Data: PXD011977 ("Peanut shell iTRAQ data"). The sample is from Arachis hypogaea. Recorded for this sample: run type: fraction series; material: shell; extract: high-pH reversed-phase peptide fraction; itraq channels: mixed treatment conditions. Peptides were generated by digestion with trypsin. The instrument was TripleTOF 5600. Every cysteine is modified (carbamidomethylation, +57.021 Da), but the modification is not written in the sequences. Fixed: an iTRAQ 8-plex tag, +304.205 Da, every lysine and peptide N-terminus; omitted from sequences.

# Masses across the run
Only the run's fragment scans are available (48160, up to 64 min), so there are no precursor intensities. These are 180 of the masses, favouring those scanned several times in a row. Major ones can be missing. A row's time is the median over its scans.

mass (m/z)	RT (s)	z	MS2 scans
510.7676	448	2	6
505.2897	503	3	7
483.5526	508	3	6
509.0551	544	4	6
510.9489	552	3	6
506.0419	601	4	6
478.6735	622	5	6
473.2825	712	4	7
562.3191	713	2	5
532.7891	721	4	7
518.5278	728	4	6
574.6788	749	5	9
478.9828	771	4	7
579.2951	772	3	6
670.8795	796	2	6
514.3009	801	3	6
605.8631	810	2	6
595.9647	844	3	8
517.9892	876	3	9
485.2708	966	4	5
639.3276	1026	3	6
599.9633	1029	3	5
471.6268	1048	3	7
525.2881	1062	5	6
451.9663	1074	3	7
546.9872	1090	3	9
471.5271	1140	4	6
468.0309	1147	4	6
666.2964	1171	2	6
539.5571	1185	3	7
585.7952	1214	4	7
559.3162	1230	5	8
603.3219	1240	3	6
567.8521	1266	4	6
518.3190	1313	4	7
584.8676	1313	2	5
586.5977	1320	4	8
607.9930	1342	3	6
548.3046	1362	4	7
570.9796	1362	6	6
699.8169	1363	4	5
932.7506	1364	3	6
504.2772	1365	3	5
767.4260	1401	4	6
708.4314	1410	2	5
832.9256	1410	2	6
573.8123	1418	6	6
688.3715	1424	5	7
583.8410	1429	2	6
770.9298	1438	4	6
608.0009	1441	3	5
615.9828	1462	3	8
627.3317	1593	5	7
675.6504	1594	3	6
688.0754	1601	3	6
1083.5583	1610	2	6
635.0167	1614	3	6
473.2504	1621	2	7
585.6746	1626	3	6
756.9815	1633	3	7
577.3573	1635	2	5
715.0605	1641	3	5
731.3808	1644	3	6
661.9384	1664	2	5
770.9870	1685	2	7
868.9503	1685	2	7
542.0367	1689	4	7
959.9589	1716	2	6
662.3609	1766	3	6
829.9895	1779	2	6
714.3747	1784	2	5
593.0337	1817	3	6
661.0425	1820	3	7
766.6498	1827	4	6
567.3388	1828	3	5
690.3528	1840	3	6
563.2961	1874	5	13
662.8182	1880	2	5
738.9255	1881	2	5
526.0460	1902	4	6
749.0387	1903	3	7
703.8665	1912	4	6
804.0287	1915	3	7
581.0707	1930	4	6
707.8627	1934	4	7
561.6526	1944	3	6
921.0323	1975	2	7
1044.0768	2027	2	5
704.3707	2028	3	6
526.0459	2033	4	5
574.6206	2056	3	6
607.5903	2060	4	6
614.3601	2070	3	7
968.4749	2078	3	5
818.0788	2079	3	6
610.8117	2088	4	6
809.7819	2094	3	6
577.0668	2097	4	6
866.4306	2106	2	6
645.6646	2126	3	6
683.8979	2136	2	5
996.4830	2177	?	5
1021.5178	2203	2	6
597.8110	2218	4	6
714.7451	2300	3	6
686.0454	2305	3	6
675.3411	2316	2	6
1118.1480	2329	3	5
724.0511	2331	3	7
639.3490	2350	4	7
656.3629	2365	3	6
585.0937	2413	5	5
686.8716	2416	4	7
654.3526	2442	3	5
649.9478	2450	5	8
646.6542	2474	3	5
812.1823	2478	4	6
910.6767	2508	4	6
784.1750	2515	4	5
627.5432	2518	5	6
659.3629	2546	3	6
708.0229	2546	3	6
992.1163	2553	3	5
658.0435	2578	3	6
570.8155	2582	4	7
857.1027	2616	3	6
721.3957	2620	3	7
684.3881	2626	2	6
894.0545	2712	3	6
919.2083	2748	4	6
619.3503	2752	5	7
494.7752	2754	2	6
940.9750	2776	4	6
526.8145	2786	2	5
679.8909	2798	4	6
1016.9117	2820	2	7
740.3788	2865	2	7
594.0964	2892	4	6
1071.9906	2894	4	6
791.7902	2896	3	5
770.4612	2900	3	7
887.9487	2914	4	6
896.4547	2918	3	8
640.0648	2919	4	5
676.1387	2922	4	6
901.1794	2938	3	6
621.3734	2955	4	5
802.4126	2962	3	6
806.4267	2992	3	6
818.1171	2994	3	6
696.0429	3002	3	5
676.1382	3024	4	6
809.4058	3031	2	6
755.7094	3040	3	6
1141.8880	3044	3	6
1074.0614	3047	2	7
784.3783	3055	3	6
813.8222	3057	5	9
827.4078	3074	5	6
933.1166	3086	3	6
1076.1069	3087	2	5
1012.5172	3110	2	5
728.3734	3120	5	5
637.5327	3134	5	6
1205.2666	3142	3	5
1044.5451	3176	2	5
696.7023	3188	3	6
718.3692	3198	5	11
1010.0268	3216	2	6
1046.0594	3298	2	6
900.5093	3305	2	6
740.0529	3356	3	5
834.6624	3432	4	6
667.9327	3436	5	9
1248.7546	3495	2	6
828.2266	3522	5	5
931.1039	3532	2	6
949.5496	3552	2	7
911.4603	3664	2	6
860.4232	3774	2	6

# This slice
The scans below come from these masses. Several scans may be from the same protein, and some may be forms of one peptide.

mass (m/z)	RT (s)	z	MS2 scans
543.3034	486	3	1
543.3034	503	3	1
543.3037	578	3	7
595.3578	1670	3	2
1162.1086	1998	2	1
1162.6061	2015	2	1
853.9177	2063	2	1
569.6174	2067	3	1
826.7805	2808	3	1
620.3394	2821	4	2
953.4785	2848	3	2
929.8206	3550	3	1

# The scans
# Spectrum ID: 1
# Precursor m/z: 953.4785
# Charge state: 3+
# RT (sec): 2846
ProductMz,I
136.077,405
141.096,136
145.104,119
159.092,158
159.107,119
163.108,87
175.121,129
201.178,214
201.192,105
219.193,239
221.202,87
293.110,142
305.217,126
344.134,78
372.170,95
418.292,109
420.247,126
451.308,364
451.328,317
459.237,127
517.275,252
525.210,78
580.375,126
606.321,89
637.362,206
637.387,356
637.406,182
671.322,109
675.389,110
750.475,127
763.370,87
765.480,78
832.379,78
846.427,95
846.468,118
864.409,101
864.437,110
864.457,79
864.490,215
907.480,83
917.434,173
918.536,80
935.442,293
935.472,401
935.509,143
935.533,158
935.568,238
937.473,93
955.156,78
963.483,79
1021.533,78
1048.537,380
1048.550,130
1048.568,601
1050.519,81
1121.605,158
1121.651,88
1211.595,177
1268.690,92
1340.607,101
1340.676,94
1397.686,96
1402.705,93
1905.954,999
Candidates, best first:
- DQTNTAIYEYSFWANLGEK: very high
Peak identities: Imm-Y at 136.077 | Imm-W at 159.092 | b1 at 420.247 | y3 at 637.387 | y4 at 750.475 | b5-H2O at 846.427 | b5 at 864.437 | a6 at 907.480 | y6-NH3 at 918.536 | b6 at 935.472 | y6 at 935.533 | y15++ at 1048.537 | b7 at 1048.550 | y7 at 1121.605 | y18-NH3++ at 1211.595 | y8 at 1268.690 | b9 at 1340.676 | y13-H2O at 1905.954

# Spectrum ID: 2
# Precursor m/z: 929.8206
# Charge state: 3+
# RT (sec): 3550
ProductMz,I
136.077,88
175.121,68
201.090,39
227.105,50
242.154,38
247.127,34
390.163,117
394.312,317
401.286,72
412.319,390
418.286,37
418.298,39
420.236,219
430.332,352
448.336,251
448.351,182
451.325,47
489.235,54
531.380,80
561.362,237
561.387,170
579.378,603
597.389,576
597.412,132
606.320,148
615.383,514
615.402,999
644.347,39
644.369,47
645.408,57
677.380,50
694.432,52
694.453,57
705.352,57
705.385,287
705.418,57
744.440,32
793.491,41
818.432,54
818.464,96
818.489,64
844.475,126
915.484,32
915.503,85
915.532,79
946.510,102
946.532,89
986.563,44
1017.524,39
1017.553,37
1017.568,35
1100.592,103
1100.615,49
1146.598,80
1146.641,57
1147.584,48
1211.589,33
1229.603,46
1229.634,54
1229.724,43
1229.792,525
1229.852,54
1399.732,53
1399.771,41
Candidates, best first:
- DWVIQAELEGIENAATVQDLIR: very high
Peak identities: y1 at 175.121 | y3 at 401.286 | b1 at 420.236 | b2 at 606.320 | y5 at 644.369 | a3 at 677.380 | b3 at 705.385 | b4 at 818.464 | y7 at 844.475 | y8 at 915.532 | b5 at 946.532 | y9 at 986.563 | b6 at 1017.568 | y10 at 1100.615 | b7 at 1146.598 | y11 at 1229.634 | y13 at 1399.771

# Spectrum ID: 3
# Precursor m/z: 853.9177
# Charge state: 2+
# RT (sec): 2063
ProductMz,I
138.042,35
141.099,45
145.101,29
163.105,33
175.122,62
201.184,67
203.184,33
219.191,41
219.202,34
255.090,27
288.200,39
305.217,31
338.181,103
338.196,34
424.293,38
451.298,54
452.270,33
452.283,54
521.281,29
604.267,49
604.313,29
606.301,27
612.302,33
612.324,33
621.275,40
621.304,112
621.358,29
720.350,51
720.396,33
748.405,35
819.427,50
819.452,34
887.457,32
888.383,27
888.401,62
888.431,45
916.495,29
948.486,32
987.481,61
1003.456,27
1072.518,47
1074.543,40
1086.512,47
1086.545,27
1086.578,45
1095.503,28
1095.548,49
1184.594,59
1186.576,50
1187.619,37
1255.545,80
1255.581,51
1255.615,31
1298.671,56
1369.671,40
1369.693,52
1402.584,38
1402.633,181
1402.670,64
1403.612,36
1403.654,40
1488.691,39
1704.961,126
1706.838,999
Candidates, best first:
- FCFEVVPGEYR: very high
Peak identities: y1 at 175.122 | y2 at 338.181 | a1 at 424.293 | b1 at 452.283 | y5-NH3 at 604.267 | b2 at 612.302 | y5 at 621.304 | y7 at 819.427 | b4 at 888.431 | y8 at 948.486 | b5 at 987.481 | b6 at 1086.545 | y9 at 1095.548 | y10 at 1255.581 | b9 at 1369.671

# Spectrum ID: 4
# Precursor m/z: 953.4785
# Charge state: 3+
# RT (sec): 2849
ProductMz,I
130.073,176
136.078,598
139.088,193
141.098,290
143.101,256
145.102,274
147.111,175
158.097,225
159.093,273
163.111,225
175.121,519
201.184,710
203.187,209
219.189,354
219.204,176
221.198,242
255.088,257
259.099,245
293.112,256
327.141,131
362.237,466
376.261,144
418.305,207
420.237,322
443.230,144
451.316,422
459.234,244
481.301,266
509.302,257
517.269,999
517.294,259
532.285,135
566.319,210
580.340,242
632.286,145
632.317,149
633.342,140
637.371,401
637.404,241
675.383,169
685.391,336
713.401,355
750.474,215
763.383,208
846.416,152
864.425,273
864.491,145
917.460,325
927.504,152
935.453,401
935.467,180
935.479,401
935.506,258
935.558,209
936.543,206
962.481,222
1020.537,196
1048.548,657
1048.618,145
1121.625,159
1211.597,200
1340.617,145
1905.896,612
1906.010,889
Same precursor as scan 1 and at about the same time. Shared peaks include that scan's b1, b5, b6, b7, y4 and y7.
Candidates, best first:
- DQTNTAIYEYSFWANLGEK: very high
Peak identities: Imm-Y at 136.078 | Imm-W at 159.093 | b1 at 420.237 | y1 at 451.316 | b3-NH3 at 632.317 | y3 at 637.371 | y4 at 750.474 | b4 at 763.383 | b5-H2O at 846.416 | b5 at 864.425 | y5 at 864.491 | b6-H2O at 917.460 | b6 at 935.479 | y6 at 935.558 | y13++ at 962.481 | b7 at 1048.548 | y7 at 1121.625 | b8 at 1211.597 | b13-H2O at 1905.896

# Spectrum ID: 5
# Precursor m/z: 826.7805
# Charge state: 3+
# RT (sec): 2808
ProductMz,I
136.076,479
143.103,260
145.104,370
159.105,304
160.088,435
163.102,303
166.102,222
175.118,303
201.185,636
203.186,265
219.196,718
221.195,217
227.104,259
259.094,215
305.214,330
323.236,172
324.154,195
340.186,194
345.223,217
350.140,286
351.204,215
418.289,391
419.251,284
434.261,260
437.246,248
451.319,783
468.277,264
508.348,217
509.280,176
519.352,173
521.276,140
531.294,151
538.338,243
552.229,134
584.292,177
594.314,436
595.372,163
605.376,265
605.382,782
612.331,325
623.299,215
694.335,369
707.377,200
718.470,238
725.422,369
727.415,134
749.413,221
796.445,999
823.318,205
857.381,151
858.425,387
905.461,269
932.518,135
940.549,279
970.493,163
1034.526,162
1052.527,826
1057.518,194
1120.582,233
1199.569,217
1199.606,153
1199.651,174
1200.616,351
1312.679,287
Candidates, best first:
- LTTESSEFLFSDVIPGK: very high
Peak identities: b1 at 418.289 | y1 at 451.319 | y2 at 508.348 | b2 at 519.352 | y3 at 605.382 | y4 at 718.470 | b4 at 749.413 | b7-H2O at 1034.526 | b7 at 1052.527 | b8 at 1199.606 | b9 at 1312.679
Another precursor seems to contribute: YGSLAPPELADSLYYADVAR, 3+, precursor 825.75. Ions: y1 at 175.118 | y3 at 345.223 | b5 at 796.445 | y8 at 970.493 | y9 at 1057.518

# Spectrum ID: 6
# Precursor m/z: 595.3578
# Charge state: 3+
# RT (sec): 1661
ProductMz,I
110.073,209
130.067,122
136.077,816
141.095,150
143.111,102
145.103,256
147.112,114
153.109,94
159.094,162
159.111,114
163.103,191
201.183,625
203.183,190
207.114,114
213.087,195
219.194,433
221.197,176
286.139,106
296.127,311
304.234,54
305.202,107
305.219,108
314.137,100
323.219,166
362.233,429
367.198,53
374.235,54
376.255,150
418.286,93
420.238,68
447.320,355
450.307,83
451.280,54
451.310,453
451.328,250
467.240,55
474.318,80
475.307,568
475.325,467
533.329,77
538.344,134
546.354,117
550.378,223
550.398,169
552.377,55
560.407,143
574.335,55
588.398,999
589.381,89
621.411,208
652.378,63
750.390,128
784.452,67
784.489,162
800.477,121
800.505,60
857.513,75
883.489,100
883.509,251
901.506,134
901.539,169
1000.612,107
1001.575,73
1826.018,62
Candidates, best first:
- GLLPDTVYAVK: very high
Peak identities: Imm-Y at 136.077 | internal PD at 213.087 | b1 at 362.233 | a2 at 447.320 | y1 at 451.310 | b2 at 475.325 | y2 at 550.378 | a3 at 560.407 | b3 at 588.398 | y3 at 621.411 | y4 at 784.489 | b5 at 800.477 | b6-H2O at 883.509 | b6 at 901.539 | b7 at 1000.612

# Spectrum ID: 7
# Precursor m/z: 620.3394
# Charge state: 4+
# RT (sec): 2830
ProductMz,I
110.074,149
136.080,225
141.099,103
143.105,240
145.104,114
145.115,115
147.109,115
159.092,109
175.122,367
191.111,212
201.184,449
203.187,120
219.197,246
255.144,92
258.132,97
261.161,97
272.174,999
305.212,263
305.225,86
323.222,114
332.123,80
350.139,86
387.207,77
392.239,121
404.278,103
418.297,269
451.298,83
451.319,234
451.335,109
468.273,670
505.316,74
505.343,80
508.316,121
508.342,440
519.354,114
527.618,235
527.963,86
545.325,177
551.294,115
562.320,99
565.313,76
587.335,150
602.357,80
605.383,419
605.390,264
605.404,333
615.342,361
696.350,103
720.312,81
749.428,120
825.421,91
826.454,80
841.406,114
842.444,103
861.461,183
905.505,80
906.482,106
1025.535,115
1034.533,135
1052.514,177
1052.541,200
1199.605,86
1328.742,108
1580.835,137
Same neutral mass as scan 5, in a different charge state and at about the same time. Shared peaks include scan 5's b1, b2, b4, b7, b8, y1, y2 and y3.
Candidates, best first:
- LTTESSEFLFSDVIPGK: very high
Peak identities: tag ion at 305.212 | b1 at 418.297 | y1 at 451.319 | y2 at 508.342 | b2 at 519.354 | y3 at 605.390 | b4 at 749.428 | b6-H2O at 905.505 | b7-H2O at 1034.533 | b7 at 1052.541 | b8 at 1199.605

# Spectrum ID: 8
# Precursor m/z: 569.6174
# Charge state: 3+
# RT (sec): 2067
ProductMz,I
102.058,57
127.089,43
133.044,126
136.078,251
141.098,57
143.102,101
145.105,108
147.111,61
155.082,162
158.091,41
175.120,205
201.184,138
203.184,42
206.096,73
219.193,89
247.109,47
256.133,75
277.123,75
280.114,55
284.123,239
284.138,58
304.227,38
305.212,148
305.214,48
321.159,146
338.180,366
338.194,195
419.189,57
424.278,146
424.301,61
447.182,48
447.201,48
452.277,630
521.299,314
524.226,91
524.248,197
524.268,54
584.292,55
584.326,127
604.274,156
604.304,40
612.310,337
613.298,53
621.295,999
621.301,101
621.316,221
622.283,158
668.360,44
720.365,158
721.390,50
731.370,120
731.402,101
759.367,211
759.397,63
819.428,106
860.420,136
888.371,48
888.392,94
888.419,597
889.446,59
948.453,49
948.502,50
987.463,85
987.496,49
Same neutral mass as scan 3, in a different charge state and at about the same time. The peaks in common include scan 3's b1, b2, b4, b5, y1, y2, y5 and y7.
Candidates, best first:
- FCFEVVPGEYR: very high
Peak identities: Imm-C(cam) at 133.044 | Imm-Y at 136.078 | internal PG at 155.082 | y1-NH3 at 158.091 | y1 at 175.120 | internal PGE at 284.123 | tag ion at 305.212 | y2-NH3 at 321.159 | y2 at 338.180 | a1 at 424.278 | b1 at 452.277 | y4 at 524.248 | a2 at 584.326 | y5-NH3 at 604.274 | b2 at 612.310 | y5 at 621.301 | y6 at 720.365 | b3 at 759.367 | y7 at 819.428 | a4 at 860.420 | b4 at 888.419 | b5 at 987.496

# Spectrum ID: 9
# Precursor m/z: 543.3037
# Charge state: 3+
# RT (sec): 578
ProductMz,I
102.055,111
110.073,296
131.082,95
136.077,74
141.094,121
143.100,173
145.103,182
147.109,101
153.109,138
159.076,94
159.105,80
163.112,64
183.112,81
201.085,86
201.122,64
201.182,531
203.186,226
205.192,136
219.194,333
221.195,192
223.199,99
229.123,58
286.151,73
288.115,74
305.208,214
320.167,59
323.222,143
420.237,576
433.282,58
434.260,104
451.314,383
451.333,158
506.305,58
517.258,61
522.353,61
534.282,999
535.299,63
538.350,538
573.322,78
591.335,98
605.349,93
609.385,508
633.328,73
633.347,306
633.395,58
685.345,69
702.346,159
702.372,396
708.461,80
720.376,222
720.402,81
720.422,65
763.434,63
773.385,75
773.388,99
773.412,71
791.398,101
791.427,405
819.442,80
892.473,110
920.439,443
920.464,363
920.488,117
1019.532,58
Candidates, best first:
- N(+0.98)NVSAEVASK: very high
Peak identities: Imm-E at 102.055 | internal SA-CO at 131.082 | internal SA at 159.076 | internal AE at 201.085 | b1 at 420.237 | y1 at 451.314 | b2-NH3 at 517.258 | b2 at 534.282 | y2 at 538.350 | a3 at 605.349 | y3 at 609.385 | b3 at 633.347 | b4-H2O at 702.372 | y4 at 708.461 | b4 at 720.376 | b5-H2O at 773.412 | b5 at 791.427 | b6 at 920.464 | b7 at 1019.532

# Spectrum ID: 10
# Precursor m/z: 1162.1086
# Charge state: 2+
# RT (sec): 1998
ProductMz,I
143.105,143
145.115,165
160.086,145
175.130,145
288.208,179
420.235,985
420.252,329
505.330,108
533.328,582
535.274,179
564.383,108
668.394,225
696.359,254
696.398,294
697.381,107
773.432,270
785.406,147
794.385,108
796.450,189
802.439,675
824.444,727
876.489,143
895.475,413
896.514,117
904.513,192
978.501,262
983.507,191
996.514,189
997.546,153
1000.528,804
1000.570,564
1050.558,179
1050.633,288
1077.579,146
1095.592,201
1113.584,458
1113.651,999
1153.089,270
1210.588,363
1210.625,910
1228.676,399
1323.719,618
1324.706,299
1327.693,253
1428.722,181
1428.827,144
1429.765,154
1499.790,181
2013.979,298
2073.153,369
Candidates, best first:
- DLYQATVDIPTPGLTATSR: very high
Peak identities: b1 at 420.235 | a2 at 505.330 | b2 at 533.328 | y5 at 535.274 | a3 at 668.394 | b3 at 696.398 | y8-NH3 at 785.406 | a4 at 796.450 | y8 at 802.439 | b4 at 824.444 | b5 at 895.475 | b6-H2O at 978.501 | y10-NH3 at 983.507 | b6 at 996.514 | y10 at 1000.528 | b7-H2O at 1077.579 | b7 at 1095.592 | b8 at 1210.625 | y12 at 1228.676 | b9 at 1323.719 | y15 at 1499.790

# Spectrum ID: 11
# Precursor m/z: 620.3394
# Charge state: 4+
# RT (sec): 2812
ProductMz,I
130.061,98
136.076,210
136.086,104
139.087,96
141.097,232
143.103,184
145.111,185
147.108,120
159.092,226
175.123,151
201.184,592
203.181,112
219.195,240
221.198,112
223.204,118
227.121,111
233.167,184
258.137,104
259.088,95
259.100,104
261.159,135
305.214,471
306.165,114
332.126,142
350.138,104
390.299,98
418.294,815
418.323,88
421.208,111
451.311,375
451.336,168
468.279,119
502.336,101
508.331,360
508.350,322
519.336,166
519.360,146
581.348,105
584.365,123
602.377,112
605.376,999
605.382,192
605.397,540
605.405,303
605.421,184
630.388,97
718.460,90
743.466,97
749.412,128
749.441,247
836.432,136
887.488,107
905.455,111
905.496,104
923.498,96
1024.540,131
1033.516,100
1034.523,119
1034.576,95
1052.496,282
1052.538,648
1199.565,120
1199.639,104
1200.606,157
The same precursor as scan 7 and at about the same time. The peaks in common include scan 7's b1, b4, b7, y1, y2 and y3.
Candidates, best first:
- LTTESSEFLFSDVIPGK: very high
Peak identities: tag ion at 305.214 | a1 at 390.299 | b1 at 418.294 | y1 at 451.311 | y2 at 508.331 | b2 at 519.336 | b3-H2O at 602.377 | y3 at 605.397 | b4 at 749.441 | b6-H2O at 905.496 | b6 at 923.498 | a7 at 1024.540 | b7-H2O at 1034.523 | b7 at 1052.538

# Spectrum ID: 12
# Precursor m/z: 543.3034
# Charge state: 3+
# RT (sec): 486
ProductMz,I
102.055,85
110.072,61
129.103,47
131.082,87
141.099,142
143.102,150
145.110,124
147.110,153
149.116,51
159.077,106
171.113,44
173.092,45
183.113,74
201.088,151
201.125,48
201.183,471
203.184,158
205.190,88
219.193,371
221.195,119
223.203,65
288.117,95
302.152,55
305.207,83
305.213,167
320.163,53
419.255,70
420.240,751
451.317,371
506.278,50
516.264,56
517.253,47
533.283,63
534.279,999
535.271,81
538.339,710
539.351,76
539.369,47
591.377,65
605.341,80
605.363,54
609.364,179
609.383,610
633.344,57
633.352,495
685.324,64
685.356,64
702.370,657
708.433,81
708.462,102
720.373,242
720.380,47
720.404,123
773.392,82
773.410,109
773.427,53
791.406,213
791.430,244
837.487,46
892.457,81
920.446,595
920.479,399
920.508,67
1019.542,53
The same precursor as scan 9, but 2 min earlier. Shared peaks include scan 9's b3, b4, b5, b6, b7, y1, y3 and y4.
Candidates, best first:
- N(+0.98)NVSAEVASK: high
- NN(+0.98)VSAEVASK: very low
Peak identities, taking the likeliest candidate: Imm-E at 102.055 | internal SA-CO at 131.082 | internal SA at 159.077 | internal VA at 171.113 | internal AE-CO at 173.092 | internal AE at 201.088 | internal SAE at 288.117 | tag ion at 305.213 | y5++ at 419.255 | b1 at 420.240 | y1 at 451.317 | a2 at 506.278 | b2-H2O at 516.264 | b2-NH3 at 517.253 | b2 at 534.279 | y3-H2O at 591.377 | a3 at 605.363 | y3 at 609.383 | b3 at 633.352 | b4-H2O at 702.370 | y4 at 708.462 | b4 at 720.380 | b5-H2O at 773.410 | b5 at 791.430 | y5 at 837.487 | b6 at 920.479 | b7 at 1019.542

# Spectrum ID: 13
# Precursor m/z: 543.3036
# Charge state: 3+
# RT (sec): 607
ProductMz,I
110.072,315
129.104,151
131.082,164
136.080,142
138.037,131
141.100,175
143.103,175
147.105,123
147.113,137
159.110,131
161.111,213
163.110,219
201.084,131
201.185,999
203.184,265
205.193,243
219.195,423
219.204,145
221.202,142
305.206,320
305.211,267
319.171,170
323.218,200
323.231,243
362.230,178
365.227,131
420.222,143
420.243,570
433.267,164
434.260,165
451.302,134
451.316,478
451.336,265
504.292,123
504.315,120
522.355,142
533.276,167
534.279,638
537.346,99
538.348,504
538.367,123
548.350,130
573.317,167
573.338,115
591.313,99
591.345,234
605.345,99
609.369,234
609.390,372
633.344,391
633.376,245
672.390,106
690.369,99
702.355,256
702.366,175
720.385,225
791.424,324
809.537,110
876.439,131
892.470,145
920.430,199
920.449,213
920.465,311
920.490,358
Same precursor as scan 9 and at about the same time. Recurring here: that scan's b2, b3, b4, b5, b6, y1, y2 and y3.
Candidates, best first:
- N(+0.98)NVSAEVASK: high
Peak identities: tag ion at 305.211 | b1 at 420.243 | y1 at 451.316 | b2 at 534.279 | y2 at 538.348 | a3 at 605.345 | y3 at 609.390 | b3 at 633.344 | b4-H2O at 702.366 | b4 at 720.385 | b5 at 791.424 | a6 at 892.470 | b6 at 920.465

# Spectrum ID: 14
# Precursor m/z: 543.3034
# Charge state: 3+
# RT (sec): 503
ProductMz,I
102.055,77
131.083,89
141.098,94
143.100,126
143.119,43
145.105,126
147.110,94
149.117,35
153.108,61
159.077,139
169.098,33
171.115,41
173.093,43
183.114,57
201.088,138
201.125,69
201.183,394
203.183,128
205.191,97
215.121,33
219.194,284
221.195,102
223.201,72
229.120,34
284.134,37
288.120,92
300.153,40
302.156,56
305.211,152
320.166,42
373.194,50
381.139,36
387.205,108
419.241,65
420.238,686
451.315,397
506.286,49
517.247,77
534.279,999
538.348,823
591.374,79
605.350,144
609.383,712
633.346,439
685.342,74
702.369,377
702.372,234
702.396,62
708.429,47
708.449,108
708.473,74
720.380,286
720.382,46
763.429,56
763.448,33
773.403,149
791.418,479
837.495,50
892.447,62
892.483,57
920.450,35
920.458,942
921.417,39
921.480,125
Same precursor as scan 12 and at about the same time. Recurring here: scan 12's b3, b4, b5, b6, y1, y3, y4 and y5.
Candidates, best first:
- N(+0.98)NVSAEVASK: very high
Peak identities: Imm-E at 102.055 | internal SA at 159.077 | internal AE at 201.088 | internal SAE at 288.120 | internal AEV at 300.153 | tag ion at 305.211 | b1 at 420.238 | y1 at 451.315 | a2 at 506.286 | b2 at 534.279 | y2 at 538.348 | y3-H2O at 591.374 | a3 at 605.350 | y3 at 609.383 | b3 at 633.346 | b4-H2O at 702.372 | y4 at 708.449 | b4 at 720.382 | b5-H2O at 773.403 | b5 at 791.418 | y5 at 837.495 | b6 at 920.458

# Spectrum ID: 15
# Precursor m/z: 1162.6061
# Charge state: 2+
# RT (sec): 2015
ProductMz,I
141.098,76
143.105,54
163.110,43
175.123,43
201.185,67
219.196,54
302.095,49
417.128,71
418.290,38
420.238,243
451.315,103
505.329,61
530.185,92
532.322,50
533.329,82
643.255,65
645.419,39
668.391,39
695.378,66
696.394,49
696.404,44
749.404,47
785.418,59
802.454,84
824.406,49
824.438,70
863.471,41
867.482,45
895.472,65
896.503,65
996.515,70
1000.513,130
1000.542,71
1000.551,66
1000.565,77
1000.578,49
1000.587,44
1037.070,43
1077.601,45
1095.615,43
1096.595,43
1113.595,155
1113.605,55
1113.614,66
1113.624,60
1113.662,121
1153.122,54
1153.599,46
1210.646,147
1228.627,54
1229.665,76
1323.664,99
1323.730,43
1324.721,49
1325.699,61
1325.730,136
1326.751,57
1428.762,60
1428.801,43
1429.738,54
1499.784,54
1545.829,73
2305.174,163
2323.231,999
Candidates, best first:
- DLYQATVDIPTPGLTATSR via the M+1 peak: very high
Peak identities: b1 at 420.238 | a2 at 505.329 | b2 at 533.329 | a3 at 668.391 | b3 at 696.394 | y8-NH3 at 785.418 | y8 at 802.454 | b4 at 824.438 | a5 at 867.482 | b5 at 895.472 | b6 at 996.515 | y10 at 1000.542 | b7-H2O at 1077.601 | b7 at 1095.615 | y11-NH3 at 1096.595 | y11 at 1113.624 | parent-H2O++ at 1153.122 | parent-NH3++ at 1153.599 | b8 at 1210.646 | b9 at 1323.730 | y14 at 1428.762 | y15 at 1499.784 | parent at 2323.231

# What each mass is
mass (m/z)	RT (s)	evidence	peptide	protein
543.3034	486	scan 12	N(+0.98)NVSAEVASK (site uncertain)	Triosephosphate isomerase (A0A444YP41)
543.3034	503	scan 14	N(+0.98)NVSAEVASK	Triosephosphate isomerase (A0A444YP41)
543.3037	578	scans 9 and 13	N(+0.98)NVSAEVASK	Triosephosphate isomerase (A0A444YP41)
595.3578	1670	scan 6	GLLPDTVYAVK	Carbohydrate-binding-like fold protein (A0A445CMQ2)
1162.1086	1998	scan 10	DLYQATVDIPTPGLTATSR	Carbohydrate-binding-like fold protein (A0A445CMQ2)
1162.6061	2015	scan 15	DLYQATVDIPTPGLTATSR via the M+1 peak	Carbohydrate-binding-like fold protein (A0A445CMQ2)
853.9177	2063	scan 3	FCFEVVPGEYR	a variant or close relative of Carbohydrate-binding-like fold protein (A0A445CMQ2)
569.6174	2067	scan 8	FCFEVVPGEYR	a variant or close relative of Carbohydrate-binding-like fold protein (A0A445CMQ2)
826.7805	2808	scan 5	LTTESSEFLFSDVIPGK	Carbohydrate-binding-like fold protein (A0A445CMQ2)
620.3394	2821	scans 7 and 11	LTTESSEFLFSDVIPGK	Carbohydrate-binding-like fold protein (A0A445CMQ2)
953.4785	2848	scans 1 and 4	DQTNTAIYEYSFWANLGEK	Carbohydrate-binding-like fold protein (A0A445CMQ2)
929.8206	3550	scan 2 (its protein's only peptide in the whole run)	DWVIQAELEGIENAATVQDLIR	Bacterial surface antigen (D15) domain-containing protein (A0A444X284) (rests on one peptide)

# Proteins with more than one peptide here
- Scans 1, 3, 4, 5, 6, 7, 8, 10, 11 and 15: 5 peptides of Carbohydrate-binding-like fold protein (Ahy_A06g027131, A0A445CMQ2) or of its close relatives.